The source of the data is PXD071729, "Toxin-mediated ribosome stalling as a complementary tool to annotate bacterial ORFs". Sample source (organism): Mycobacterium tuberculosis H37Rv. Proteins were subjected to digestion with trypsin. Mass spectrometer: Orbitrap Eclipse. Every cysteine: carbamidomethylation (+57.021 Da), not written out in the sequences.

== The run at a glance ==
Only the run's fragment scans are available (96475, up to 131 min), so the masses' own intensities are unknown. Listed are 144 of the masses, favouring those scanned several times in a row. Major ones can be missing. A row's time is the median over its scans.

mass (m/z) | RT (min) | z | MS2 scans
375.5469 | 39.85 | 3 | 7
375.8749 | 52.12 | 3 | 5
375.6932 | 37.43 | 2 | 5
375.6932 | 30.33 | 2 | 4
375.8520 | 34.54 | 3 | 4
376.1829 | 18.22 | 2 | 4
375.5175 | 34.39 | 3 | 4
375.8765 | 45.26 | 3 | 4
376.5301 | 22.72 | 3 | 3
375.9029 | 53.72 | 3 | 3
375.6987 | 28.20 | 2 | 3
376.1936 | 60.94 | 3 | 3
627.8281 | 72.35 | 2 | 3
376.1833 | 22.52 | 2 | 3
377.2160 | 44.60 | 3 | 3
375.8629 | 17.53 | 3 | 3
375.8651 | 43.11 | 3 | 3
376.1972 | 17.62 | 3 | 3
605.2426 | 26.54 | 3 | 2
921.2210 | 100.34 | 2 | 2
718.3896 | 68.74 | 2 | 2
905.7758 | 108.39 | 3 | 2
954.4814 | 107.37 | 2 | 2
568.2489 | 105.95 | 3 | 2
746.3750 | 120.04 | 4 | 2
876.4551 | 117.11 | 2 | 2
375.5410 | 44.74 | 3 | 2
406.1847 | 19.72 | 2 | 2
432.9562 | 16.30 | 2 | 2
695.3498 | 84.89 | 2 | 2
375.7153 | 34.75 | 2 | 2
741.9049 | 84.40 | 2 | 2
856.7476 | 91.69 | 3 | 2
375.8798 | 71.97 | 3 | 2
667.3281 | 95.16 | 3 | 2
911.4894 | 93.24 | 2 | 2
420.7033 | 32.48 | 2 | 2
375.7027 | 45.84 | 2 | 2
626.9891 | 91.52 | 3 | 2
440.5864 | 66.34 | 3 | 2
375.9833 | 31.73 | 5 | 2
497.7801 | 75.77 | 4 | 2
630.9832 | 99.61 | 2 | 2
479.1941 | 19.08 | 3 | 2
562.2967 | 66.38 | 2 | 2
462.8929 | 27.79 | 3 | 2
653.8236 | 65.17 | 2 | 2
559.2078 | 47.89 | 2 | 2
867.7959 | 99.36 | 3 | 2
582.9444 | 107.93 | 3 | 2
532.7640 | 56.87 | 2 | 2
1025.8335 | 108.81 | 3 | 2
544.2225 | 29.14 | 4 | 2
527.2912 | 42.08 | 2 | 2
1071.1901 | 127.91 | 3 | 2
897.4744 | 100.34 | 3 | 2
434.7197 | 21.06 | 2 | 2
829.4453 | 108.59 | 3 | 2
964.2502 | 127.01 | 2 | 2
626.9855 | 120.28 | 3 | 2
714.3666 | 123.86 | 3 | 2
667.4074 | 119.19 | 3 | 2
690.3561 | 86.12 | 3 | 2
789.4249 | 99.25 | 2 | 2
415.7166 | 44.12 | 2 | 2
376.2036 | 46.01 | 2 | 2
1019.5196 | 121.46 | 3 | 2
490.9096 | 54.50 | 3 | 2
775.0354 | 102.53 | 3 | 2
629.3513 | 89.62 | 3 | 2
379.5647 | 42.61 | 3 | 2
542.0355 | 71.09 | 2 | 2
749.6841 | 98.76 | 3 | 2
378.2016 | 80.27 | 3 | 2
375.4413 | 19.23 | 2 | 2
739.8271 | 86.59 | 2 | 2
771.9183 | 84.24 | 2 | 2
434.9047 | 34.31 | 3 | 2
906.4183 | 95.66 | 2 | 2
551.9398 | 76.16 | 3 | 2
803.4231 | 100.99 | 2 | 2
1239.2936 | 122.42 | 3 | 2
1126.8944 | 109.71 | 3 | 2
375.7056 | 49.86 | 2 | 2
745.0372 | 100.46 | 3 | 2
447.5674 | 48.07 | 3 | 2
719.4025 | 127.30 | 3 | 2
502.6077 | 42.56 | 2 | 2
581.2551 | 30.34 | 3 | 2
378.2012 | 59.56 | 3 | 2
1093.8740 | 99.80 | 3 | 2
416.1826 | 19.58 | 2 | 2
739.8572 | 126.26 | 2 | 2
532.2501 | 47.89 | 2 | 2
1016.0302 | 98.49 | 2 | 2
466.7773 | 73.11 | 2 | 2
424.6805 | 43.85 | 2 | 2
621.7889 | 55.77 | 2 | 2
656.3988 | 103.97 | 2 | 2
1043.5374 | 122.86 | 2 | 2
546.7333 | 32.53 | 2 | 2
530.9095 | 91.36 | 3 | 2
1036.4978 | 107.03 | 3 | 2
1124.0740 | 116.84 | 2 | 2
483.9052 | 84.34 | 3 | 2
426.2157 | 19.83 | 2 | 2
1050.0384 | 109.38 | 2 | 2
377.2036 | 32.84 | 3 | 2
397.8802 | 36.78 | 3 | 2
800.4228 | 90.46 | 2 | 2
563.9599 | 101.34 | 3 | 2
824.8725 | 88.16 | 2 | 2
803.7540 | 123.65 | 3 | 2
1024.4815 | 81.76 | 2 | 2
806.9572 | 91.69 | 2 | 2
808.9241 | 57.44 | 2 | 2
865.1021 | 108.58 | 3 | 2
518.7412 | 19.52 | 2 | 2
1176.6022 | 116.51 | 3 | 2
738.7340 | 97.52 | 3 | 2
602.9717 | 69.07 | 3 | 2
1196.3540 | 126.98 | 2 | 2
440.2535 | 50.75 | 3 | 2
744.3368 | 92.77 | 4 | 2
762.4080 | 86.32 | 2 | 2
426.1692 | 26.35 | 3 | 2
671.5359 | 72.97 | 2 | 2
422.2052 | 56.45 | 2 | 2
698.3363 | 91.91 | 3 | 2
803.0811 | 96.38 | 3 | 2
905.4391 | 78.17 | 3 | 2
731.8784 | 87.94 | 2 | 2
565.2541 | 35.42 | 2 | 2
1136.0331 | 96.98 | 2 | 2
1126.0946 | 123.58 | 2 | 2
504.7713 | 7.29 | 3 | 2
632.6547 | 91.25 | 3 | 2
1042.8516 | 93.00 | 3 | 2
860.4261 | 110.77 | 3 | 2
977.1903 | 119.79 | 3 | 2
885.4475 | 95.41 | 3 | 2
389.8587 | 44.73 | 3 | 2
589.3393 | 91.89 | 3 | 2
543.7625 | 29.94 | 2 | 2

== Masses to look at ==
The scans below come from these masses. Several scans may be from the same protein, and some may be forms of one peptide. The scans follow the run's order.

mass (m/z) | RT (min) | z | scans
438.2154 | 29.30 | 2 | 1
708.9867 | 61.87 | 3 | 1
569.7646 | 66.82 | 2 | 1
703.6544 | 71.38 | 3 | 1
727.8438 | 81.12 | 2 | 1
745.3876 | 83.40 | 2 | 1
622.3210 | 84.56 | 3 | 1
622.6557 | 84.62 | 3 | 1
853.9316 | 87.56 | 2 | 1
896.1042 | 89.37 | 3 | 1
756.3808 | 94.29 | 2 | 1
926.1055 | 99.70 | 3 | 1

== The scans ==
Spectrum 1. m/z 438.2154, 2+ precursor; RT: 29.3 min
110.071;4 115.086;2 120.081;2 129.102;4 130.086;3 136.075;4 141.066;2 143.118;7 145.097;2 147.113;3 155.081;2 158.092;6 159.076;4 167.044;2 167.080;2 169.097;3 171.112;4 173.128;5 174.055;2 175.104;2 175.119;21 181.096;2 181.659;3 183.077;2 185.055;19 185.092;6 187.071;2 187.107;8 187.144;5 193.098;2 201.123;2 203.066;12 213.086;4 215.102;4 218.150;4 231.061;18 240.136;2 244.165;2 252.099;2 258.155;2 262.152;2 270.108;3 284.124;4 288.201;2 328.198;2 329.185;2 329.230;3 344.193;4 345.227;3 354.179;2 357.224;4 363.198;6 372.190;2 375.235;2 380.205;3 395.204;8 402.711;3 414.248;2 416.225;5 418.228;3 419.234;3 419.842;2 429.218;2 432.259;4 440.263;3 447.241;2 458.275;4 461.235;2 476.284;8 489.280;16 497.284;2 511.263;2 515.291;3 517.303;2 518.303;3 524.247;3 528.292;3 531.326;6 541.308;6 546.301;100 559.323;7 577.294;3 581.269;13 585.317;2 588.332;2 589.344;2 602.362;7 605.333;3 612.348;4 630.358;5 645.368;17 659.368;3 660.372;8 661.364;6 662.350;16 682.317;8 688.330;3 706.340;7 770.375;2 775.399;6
Interpretation: DDVGGSGLR (confidence 0.99)
Protein: Probable acyl-CoA dehydrogenase FadE9 (fadE9, I6Y4R2)
Marked peaks:
| m/z | ion |
|---|---|
| 158.092 | y1-NH3 |
| 175.119 | y1 |
| 203.066 | a2 |
| 231.061 | b2 |
| 288.201 | y2 |
| 328.198 | y3-NH3 |
| 345.227 | y3 |
| 372.190 | y8-NH3²⁺ |
| 414.248 | y4-H2O |
| 432.259 | y4 |
| 489.280 | y5 |
| 528.292 | y6-H2O |
| 546.301 | y6 |
| 645.368 | y7 |
Probable second peptide in the scan: RTVTTATGEGYR, charge 3, m/z 437.89; its peaks: b2 258.155, b3 357.224, y3 395.204, b4 458.275, y4 524.247, b5 559.323, y5 581.269, b6 630.358, y6 682.317

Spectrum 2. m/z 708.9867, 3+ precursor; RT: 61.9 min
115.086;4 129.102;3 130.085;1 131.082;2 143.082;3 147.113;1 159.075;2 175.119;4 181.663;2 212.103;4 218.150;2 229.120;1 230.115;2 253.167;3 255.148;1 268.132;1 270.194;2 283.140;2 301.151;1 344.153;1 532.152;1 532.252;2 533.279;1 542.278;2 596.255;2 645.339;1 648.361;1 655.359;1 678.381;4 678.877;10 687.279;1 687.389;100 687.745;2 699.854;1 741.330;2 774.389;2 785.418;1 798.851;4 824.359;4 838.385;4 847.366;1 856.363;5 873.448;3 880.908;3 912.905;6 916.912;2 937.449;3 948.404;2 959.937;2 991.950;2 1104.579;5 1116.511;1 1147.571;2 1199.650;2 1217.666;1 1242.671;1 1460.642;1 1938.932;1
Interpretation: AASALDDDDADKVELCAM[+15.9949]AK (confidence 0.99)
Protein: Probable acyl-CoA dehydrogenase FadE9 (fadE9, I6Y4R2)
Marked peaks:
| m/z | ion |
|---|---|
| 115.086 | a2 |
| 129.102 | y1-H2O |
| 130.085 | y1-NH3 |
| 143.082 | b2 |
| 147.113 | y1 |
| 212.103 | b3-H2O |
| 218.150 | y2 |
| 230.115 | b3 |
| 283.140 | b4-H2O |
| 301.151 | b4 |
| 532.252 | y5-CH4SO |
| 533.279 | y9²⁺ |
| 596.255 | y5 |
| 645.339 | y6-CH4SO |
| 741.330 | y13²⁺ |
| 798.851 | y14²⁺ |
| 824.359 | y15-CH4SO²⁺ |
| 838.385 | y7 |
| 847.366 | y15-H2O²⁺ |
| 856.363 | y15²⁺ |
| 873.448 | y8-CH4SO |
| 880.908 | y16-CH4SO²⁺ |
| 912.905 | y16²⁺ |
| 937.449 | y8 |
| 959.937 | y18-CH4SO²⁺ |
| 991.950 | y18²⁺ |

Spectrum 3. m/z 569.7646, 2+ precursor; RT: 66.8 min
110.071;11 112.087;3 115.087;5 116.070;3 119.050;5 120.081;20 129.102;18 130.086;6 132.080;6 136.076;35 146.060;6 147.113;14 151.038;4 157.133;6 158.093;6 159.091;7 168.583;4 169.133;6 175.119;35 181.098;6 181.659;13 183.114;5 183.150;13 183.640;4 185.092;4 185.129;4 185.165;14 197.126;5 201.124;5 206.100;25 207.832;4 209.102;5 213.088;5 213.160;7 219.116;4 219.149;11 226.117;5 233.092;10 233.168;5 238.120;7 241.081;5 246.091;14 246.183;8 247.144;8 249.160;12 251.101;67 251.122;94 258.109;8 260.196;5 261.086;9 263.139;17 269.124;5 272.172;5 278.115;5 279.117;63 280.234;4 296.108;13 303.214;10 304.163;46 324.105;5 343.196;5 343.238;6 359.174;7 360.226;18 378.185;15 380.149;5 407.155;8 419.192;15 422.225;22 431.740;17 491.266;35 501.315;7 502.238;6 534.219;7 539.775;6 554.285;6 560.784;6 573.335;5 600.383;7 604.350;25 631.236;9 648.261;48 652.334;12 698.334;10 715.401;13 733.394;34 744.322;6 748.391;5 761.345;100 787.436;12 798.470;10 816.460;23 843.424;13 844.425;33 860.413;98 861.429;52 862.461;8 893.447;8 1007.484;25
Interpretation: MFVLNDDER (confidence 0.99)
Protein: Probable acyl-CoA dehydrogenase FadE9 (fadE9, I6Y4R2)
Marked peaks:
| m/z | ion |
|---|---|
| 112.087 | imm. R-NH3 |
| 120.081 | imm. F |
| 158.093 | y1-NH3 |
| 175.119 | y1 |
| 185.165 | int VL-CO |
| 213.160 | int VL |
| 219.149 | int FV-CO |
| 247.144 | int FV |
| 251.122 | a2 |
| 279.117 | b2 |
| 304.163 | y2 |
| 378.185 | b3 |
| 419.192 | y3 |
| 491.266 | b4 |
| 534.219 | y4 |
| 631.236 | y5-NH3 |
| 648.261 | y5 |
| 744.322 | y6-NH3 |
| 761.345 | y6 |
| 860.413 | y7 |
| 1007.484 | y8 |
Probable second peptide in the scan: DYQELMNVK, charge 2, m/z 570.27; its peaks: y1 147.113, y2 246.183, y3 360.226, b3 407.155, y5 604.350, y6 733.394

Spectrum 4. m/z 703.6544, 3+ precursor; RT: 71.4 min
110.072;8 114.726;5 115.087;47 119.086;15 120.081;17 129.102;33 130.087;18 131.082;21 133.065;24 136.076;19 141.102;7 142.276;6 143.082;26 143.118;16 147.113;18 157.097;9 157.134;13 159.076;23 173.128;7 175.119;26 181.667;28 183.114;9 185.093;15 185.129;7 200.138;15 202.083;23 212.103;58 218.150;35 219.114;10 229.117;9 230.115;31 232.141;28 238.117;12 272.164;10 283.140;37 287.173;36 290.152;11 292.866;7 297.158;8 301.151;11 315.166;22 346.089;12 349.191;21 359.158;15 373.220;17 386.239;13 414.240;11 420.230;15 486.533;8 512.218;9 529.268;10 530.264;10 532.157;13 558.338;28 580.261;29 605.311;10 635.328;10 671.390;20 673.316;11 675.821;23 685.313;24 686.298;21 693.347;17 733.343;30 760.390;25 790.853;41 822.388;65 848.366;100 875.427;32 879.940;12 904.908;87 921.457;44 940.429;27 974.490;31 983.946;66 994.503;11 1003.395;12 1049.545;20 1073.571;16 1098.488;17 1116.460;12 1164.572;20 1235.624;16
Against scan 2, the neutral mass is about 16.00 Da lighter. Recurring here: scan 2's b2, b3, b4, y1 and y2. Shifted by that mass, divided by the ion's charge: scan 2's y5 to 580.261, y7 to 822.388, y8 to 921.457, y13²⁺ to 733.343, y14²⁺ to 790.853.
Interpretation: AASALDDDDADKVELCAMAK (confidence 0.99)
Protein: Probable acyl-CoA dehydrogenase FadE9 (fadE9, I6Y4R2)
Marked peaks:
| m/z | ion |
|---|---|
| 115.087 | a2 |
| 129.102 | y1-H2O |
| 130.087 | y1-NH3 |
| 131.082 | int AS-CO |
| 143.082 | b2 |
| 147.113 | y1 |
| 157.134 | int AL-CO |
| 159.076 | int AS |
| 185.129 | int AL |
| 200.138 | y2-H2O |
| 212.103 | b3-H2O |
| 218.150 | y2 |
| 229.117 | int LD |
| 230.115 | b3 |
| 283.140 | b4-H2O |
| 301.151 | b4 |
| 346.089 | int DDD |
| 349.191 | y3 |
| 386.239 | a5 |
| 414.240 | b5 |
| 420.230 | y4 |
| 529.268 | b6 |
| 580.261 | y5 |
| 675.821 | y12²⁺ |
| 693.347 | y6 |
| 733.343 | y13²⁺ |
| 790.853 | y14²⁺ |
| 822.388 | y7 |
| 848.366 | y15²⁺ |
| 904.908 | y16²⁺ |
| 921.457 | y8 |
| 940.429 | y17²⁺ |
| 983.946 | y18²⁺ |
| 1049.545 | y9 |
| 1164.572 | y10 |
| 1235.624 | y11 |
Probable second peptide in the scan: SGGIVTQEAPIHVSNVM[+15.9949]VVDSDGKPTR, charge 4, m/z 703.11; its peaks: y1 175.119, b3 202.083, b4 315.166, y3 373.220, y5 558.338, y8 875.427, y9 974.490

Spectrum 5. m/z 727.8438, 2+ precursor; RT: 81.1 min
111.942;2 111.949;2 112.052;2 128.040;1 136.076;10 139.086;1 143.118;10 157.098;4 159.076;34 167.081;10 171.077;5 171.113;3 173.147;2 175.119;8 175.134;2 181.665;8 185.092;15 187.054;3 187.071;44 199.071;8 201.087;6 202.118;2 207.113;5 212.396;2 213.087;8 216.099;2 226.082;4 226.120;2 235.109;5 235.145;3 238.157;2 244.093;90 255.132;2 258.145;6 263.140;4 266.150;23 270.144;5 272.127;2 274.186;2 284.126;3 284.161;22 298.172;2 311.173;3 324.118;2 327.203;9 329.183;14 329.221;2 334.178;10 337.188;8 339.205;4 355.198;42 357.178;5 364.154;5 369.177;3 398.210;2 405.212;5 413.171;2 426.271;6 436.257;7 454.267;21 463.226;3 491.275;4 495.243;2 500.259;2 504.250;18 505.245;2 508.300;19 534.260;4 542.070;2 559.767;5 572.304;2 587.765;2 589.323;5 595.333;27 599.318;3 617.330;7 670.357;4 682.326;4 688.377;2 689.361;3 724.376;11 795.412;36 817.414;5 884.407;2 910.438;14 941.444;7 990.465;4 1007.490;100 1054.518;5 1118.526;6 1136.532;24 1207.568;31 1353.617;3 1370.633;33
Interpretation: EAAELGMAAIYCR (confidence 0.90)
Protein: Probable acyl-CoA dehydrogenase FadE9 (fadE9, I6Y4R2)
Marked peaks:
| m/z | ion |
|---|---|
| 136.076 | imm. Y |
| 175.119 | y1 |
| 201.087 | b2 |
| 272.127 | b3 |
| 682.326 | y5 |
| 884.407 | y7 |
| 941.444 | y8 |
| 1054.518 | y9 |
Probable second peptide in the scan: DAGLPSVAVYAEPDAESPHVR, charge 3, m/z 727.36; its peaks: b2 187.071, b3 244.093, y2 274.186, b4 357.178, y4 508.300, y5 595.333, y6 724.376, y7 795.412, y8 910.438, y9 1007.490, y10 1136.532, y11 1207.568, y12 1370.633

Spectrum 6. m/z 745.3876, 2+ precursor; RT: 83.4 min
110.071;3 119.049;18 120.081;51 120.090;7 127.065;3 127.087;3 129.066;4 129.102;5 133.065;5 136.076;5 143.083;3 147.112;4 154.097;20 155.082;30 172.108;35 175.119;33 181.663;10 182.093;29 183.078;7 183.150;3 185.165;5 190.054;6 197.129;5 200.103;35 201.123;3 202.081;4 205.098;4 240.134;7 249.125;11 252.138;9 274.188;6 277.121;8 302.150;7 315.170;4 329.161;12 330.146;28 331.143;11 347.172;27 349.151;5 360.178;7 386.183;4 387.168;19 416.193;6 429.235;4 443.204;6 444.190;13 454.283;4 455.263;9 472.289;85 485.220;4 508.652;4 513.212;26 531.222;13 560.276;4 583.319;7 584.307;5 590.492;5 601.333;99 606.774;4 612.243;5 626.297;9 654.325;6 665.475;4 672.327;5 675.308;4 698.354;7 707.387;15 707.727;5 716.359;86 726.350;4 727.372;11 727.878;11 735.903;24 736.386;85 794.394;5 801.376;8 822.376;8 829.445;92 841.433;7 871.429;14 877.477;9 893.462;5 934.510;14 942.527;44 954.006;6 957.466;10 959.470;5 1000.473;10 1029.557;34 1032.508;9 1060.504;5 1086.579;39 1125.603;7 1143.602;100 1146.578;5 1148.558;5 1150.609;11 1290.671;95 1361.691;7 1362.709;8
Interpretation: QAFGGSLLDEPTVR (confidence 0.99)
Protein: Probable acyl-CoA dehydrogenase FadE9 (fadE9, I6Y4R2)
Marked peaks:
| m/z | ion |
|---|---|
| 120.081 | imm. F |
| 172.108 | a2 |
| 175.119 | y1 |
| 182.093 | b2-H2O |
| 183.078 | b2-NH3 |
| 200.103 | b2 |
| 201.123 | int SL |
| 202.081 | int GGS |
| 205.098 | int FG |
| 274.188 | y2 |
| 329.161 | b3-H2O |
| 330.146 | b3-NH3 |
| 347.172 | b3 |
| 349.151 | int FGGS |
| 386.183 | b4-H2O |
| 387.168 | b4-NH3 |
| 429.235 | int SLLD |
| 443.204 | b5-H2O |
| 444.190 | b5-NH3 |
| 455.263 | y4-NH3 |
| 472.289 | y4 |
| 531.222 | b6-NH3 |
| 583.319 | y5-H2O |
| 584.307 | y5-NH3 |
| 601.333 | y5 |
| 698.354 | y6-H2O |
| 716.359 | y6 |
| 736.386 | p-H2O²⁺ |
| 829.445 | y7 |
| 871.429 | b9-H2O |
| 942.527 | y8 |
| 1000.473 | b10-H2O |
| 1029.557 | y9 |
| 1086.579 | y10 |
| 1143.602 | y11 |
| 1290.671 | y12 |

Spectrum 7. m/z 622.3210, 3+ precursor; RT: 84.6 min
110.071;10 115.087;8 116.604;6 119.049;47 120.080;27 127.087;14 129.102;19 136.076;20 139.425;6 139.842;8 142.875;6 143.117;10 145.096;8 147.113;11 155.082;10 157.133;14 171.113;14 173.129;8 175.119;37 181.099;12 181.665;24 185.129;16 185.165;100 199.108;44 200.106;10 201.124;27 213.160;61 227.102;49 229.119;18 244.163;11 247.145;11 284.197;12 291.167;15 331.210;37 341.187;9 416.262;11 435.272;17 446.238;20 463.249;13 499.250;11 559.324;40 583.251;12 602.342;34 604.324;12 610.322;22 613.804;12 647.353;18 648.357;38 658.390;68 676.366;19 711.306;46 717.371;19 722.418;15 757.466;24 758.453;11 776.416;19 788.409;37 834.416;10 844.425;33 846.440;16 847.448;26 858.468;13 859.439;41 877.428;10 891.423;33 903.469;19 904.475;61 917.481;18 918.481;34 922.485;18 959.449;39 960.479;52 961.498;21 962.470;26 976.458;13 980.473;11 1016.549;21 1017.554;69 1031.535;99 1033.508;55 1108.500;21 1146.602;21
Interpretation: MGWHAQPTAQVVLDGVR (confidence 0.98)
Protein: Probable acyl-CoA dehydrogenase FadE9 (fadE9, I6Y4R2)
Marked peaks:
| m/z | ion |
|---|---|
| 110.071 | imm. H |
| 175.119 | y1 |
| 331.210 | y3 |
| 446.238 | y4 |
| 559.324 | y5 |
| 583.251 | b5 |
| 658.390 | y6 |
| 711.306 | b6 |
| 757.466 | y7 |
| 858.468 | y16-H2O²⁺ |
| 1108.500 | b10 |
Probable second peptide in the scan: VLATAADWGALR, charge 2, m/z 622.34; its peaks: b2 213.160, b3 284.197, y4 416.262, y5 602.342, y6 717.371, y7 788.409, y10 1031.535

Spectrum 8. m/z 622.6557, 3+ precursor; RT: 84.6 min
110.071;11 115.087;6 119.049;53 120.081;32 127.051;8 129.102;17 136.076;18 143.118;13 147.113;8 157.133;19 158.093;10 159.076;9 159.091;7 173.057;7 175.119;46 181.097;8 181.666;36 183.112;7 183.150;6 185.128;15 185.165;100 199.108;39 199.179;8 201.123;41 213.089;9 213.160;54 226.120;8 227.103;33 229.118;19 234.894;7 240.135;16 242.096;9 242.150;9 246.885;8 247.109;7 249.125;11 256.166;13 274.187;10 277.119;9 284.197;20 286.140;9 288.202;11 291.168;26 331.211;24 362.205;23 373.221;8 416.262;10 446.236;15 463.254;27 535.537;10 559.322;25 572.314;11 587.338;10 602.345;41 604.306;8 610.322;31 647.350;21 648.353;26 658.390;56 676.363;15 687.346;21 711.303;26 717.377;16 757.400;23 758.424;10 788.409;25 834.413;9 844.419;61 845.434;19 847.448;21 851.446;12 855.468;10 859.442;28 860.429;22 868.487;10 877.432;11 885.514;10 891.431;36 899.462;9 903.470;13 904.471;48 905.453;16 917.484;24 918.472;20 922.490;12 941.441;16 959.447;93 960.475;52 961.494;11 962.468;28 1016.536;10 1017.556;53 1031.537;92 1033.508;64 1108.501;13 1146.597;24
Interpretation: MGWHAQPTAQVVLDGVR isolated at M+1 (confidence 0.90)
Protein: Probable acyl-CoA dehydrogenase FadE9 (fadE9, I6Y4R2)
Marked peaks:
| m/z | ion |
|---|---|
| 110.071 | imm. H |
| 158.093 | y1-NH3 |
| 159.091 | imm. W |
| 175.119 | y1 |
| 274.187 | y2 |
| 331.211 | y3 |
| 446.236 | y4 |
| 559.322 | y5 |
| 658.390 | y6 |
| 711.303 | b6 |
| 868.487 | y8-NH3 |
| 885.514 | y8 |
| 1108.501 | b10 |

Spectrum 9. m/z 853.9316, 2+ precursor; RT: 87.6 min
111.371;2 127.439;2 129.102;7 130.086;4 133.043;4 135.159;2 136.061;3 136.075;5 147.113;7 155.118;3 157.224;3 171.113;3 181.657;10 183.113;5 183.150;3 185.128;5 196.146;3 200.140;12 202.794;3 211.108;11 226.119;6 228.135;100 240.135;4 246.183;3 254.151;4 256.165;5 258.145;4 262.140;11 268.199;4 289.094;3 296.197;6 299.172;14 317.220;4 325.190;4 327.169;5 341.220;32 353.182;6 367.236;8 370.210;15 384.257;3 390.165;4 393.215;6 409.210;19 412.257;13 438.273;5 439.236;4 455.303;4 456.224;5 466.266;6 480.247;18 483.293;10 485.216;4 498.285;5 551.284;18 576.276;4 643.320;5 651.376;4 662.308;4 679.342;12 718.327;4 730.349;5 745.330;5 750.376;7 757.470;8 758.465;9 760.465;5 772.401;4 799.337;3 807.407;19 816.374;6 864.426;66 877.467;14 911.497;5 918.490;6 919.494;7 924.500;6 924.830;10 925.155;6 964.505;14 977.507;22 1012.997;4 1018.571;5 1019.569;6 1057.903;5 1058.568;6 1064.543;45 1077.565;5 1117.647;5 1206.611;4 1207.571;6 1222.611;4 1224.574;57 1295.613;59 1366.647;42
Interpretation: LNIAACSLGGAQAAFDK (confidence 0.99)
Protein: Probable acyl-CoA dehydrogenase FadE9 (fadE9, I6Y4R2)
Marked peaks:
| m/z | ion |
|---|---|
| 129.102 | y1-H2O |
| 130.086 | y1-NH3 |
| 133.043 | imm. C(cam) |
| 147.113 | y1 |
| 171.113 | int LG |
| 185.128 | int IA |
| 200.140 | a2 |
| 211.108 | b2-NH3 |
| 228.135 | b2 |
| 240.135 | int SLG-H2O |
| 256.165 | int IAA |
| 258.145 | int SLG |
| 262.140 | y2 |
| 299.172 | int NIA |
| 341.220 | b3 |
| 370.210 | int NIAA |
| 409.210 | y3 |
| 412.257 | b4 |
| 466.266 | b5-NH3 |
| 480.247 | y4 |
| 483.293 | b5 |
| 551.284 | y5 |
| 643.320 | b6 |
| 662.308 | y6-NH3 |
| 679.342 | y6 |
| 730.349 | b7 |
| 750.376 | y7 |
| 807.407 | y8 |
| 864.426 | y9 |
| 977.507 | y10 |
| 1064.543 | y11 |
| 1224.574 | y12 |
| 1295.613 | y13 |
| 1366.647 | y14 |
Probable second peptide in the scan: KTYPLSYGPQSDGSLSPEYVIEK, charge 3, m/z 853.43; its peaks: b3 393.215, y5 651.376, y7 877.467, y8 964.505, b11 1222.611

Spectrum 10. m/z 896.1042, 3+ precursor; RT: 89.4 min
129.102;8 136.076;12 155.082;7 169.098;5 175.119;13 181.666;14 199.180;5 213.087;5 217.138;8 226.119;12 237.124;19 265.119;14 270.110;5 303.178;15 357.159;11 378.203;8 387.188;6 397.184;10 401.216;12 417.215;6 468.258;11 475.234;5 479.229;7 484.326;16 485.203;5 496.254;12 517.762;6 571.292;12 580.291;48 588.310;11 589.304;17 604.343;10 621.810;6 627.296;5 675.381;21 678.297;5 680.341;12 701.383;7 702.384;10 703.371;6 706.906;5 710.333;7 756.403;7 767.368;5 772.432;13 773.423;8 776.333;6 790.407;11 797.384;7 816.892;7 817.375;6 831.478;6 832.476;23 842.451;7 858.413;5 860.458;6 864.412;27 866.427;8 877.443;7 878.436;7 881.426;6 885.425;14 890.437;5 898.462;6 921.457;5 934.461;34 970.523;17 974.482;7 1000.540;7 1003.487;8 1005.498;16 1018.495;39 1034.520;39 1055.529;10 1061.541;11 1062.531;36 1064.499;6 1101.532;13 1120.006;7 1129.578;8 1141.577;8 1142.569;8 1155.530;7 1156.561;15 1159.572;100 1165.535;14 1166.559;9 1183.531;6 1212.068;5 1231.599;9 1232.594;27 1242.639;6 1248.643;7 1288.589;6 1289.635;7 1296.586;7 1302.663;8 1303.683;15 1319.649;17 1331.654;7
Interpretation: LATM[+15.9949]GVIASYCLTEPGAGSDAGALSTR isolated at M+1 (confidence 0.99)
Protein: Probable acyl-CoA dehydrogenase FadE9 (fadE9, I6Y4R2)
Marked peaks:
| m/z | ion |
|---|---|
| 136.076 | imm. Y |
| 175.119 | y1 |
| 226.119 | int PGA |
| 387.188 | y8-NH3²⁺ |
| 417.215 | int M[+15.9949]GVI |
| 485.203 | int PGAGSD |
| 571.292 | b6-H2O |
| 580.291 | y13²⁺ |
| 589.304 | b6 |
| 604.343 | y6 |
| 675.381 | y7 |
| 702.384 | b7 |
| 773.423 | b8 |
| 790.407 | y8 |
| 842.451 | b9-H2O |
| 860.458 | b9 |
| 877.443 | y9 |
| 934.461 | y10 |
| 1005.498 | y11 |
| 1062.531 | y12 |
| 1159.572 | y13 |
| 1165.535 | b11-H2O |

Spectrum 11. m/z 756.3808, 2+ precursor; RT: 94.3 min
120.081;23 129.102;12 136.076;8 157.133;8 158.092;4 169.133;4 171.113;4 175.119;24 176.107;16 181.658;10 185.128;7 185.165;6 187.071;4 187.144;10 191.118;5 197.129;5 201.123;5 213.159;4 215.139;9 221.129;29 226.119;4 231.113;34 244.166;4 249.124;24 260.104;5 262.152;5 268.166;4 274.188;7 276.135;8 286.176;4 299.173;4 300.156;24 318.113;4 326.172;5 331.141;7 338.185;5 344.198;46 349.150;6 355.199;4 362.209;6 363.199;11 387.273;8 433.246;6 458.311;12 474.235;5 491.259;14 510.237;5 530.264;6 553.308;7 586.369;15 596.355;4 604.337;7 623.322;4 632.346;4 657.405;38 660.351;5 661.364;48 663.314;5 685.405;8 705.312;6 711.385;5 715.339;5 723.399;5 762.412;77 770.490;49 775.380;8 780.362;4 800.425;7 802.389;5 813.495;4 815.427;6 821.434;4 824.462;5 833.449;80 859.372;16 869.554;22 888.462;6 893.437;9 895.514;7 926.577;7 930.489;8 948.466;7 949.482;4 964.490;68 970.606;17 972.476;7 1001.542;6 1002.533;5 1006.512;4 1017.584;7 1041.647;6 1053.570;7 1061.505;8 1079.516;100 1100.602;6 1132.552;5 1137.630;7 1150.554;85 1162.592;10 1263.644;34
Interpretation: FTLADMATGLQTSR (confidence 0.99)
Protein: Probable acyl-CoA dehydrogenase FadE9 (fadE9, I6Y4R2)
Marked peaks:
| m/z | ion |
|---|---|
| 120.081 | imm. F |
| 157.133 | int LA-CO |
| 158.092 | y1-NH3 |
| 171.113 | int GL |
| 175.119 | y1 |
| 185.128 | int LA |
| 187.071 | int AD |
| 187.144 | int TL-CO |
| 197.129 | int TL-H2O |
| 215.139 | int TL |
| 221.129 | a2 |
| 231.113 | b2-H2O |
| 249.124 | b2 |
| 262.152 | y2 |
| 268.166 | int TLA-H2O |
| 286.176 | int TLA |
| 299.173 | int GLQ |
| 300.156 | int LAD |
| 318.113 | int ADM |
| 344.198 | b3-H2O |
| 362.209 | b3 |
| 363.199 | y3 |
| 433.246 | b4 |
| 474.235 | y4-NH3 |
| 491.259 | y4 |
| 530.264 | b5-H2O |
| 604.337 | y5 |
| 623.322 | y12-H2O²⁺ |
| 661.364 | y6 |
| 762.412 | y7 |
| 833.449 | y8 |
| 964.490 | y9 |
| 1061.505 | y10-H2O |
| 1079.516 | y10 |
| 1150.554 | y11 |
| 1263.644 | y12 |
Probable second peptide in the scan: AFGAYLIDQPLM[+15.9949]R, charge 2, m/z 755.89; its peaks: b3 276.135, b5 510.237, y5 660.351, y6 775.380, y7 888.462, y8 1001.542

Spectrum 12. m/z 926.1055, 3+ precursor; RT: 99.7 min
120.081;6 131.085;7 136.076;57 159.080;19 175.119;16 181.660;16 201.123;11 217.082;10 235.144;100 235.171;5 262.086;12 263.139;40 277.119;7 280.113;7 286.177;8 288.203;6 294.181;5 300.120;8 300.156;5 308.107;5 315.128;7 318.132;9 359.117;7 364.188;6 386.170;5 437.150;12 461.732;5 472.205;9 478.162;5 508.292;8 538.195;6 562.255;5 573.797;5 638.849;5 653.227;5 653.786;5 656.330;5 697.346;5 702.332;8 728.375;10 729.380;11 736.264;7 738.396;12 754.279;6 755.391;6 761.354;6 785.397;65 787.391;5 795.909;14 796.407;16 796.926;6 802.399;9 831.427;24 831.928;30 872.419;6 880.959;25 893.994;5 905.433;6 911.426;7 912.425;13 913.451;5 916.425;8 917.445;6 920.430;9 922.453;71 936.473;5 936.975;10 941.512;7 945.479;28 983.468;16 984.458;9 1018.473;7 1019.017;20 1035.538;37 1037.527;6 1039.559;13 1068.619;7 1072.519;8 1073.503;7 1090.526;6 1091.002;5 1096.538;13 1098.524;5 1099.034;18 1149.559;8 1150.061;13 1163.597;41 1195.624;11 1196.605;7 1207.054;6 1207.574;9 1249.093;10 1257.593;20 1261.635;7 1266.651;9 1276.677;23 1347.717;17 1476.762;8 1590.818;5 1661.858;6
Interpretation: YVTDTCFEVADQALQLHGGYGYLR (confidence 0.99)
Protein: Probable acyl-CoA dehydrogenase FadE9 (fadE9, I6Y4R2)
Marked peaks:
| m/z | ion |
|---|---|
| 120.081 | imm. F |
| 136.076 | imm. Y |
| 175.119 | y1 |
| 201.123 | int VT |
| 217.082 | int TD |
| 235.144 | a2 |
| 262.086 | int TC |
| 263.139 | b2 |
| 277.119 | int FE |
| 280.113 | int CF-CO |
| 288.203 | y2 |
| 300.120 | int TDT-H2O |
| 300.156 | int EVA |
| 308.107 | int CF |
| 315.128 | int ADQ |
| 318.132 | int TDT |
| 364.188 | b3 |
| 386.170 | int ADQA |
| 437.150 | int CFE |
| 461.732 | y8²⁺ |
| 478.162 | int TDTC |
| 508.292 | y4 |
| 538.195 | int TCFE |
| 562.255 | b5-H2O |
| 573.797 | y10-NH3²⁺ |
| 638.849 | y11²⁺ |
| 728.375 | y6 |
| 738.396 | y13²⁺ |
| 785.397 | y7 |
| 787.391 | y14-NH3²⁺ |
| 795.909 | y14²⁺ |
| 796.407 | y14²⁺ 13C |
| 831.427 | y15²⁺ |
| 831.928 | y15²⁺ 13C |
| 880.959 | y16²⁺ |
| 905.433 | y8-NH3 |
| 920.430 | p-NH3³⁺ |
| 922.453 | y8 |
| 936.473 | y17-H2O²⁺ |
| 936.975 | y17-NH3²⁺ |
| 945.479 | y17²⁺ |
| 1019.017 | y18²⁺ |
| 1035.538 | y9 |
| 1090.526 | y19-NH3²⁺ |
| 1099.034 | y19²⁺ |
| 1149.559 | y20²⁺ |
| 1150.061 | y20²⁺ 13C |
| 1163.597 | y10 |
| 1207.054 | y21²⁺ |
| 1249.093 | y22-NH3²⁺ |
| 1257.593 | y22²⁺ |
| 1276.677 | y11 |
| 1347.717 | y12 |
| 1590.818 | y14 |
| 1661.858 | y15 |
Probable second peptide in the scan: DGDAILAVIAGSAVNHDGR, charge 2, m/z 925.97; its peaks: b5 472.205, b7 656.330, b8 755.391, y9 912.425, y10 983.468, y12 1195.624, y13 1266.651

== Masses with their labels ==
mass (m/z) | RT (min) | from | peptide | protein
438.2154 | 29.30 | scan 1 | DDVGGSGLR | fadE9
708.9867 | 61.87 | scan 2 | AASALDDDDADKVELCAM[+15.9949]AK | fadE9
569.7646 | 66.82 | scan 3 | MFVLNDDER | fadE9
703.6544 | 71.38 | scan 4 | AASALDDDDADKVELCAMAK | fadE9
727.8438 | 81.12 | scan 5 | EAAELGMAAIYCR | fadE9
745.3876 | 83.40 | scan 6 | QAFGGSLLDEPTVR | fadE9
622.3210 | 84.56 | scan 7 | MGWHAQPTAQVVLDGVR | fadE9
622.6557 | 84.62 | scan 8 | MGWHAQPTAQVVLDGVR isolated at M+1 | fadE9
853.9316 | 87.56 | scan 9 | LNIAACSLGGAQAAFDK | fadE9
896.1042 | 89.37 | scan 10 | LATM[+15.9949]GVIASYCLTEPGAGSDAGALSTR isolated at M+1 | fadE9
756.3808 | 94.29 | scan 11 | FTLADMATGLQTSR | fadE9
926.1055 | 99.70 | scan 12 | YVTDTCFEVADQALQLHGGYGYLR | fadE9

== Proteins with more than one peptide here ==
- Scans 1, 2, 3, 4, 5, 6, 7, 8, 9, 10, 11 and 12: 10 peptides of Probable acyl-CoA dehydrogenase FadE9 (fadE9, I6Y4R2). These scans cover residues 1-9, 43-64, 112-138, 203-219, 248-264, 273-300, 306-325 and 327-350 of its 390 residues.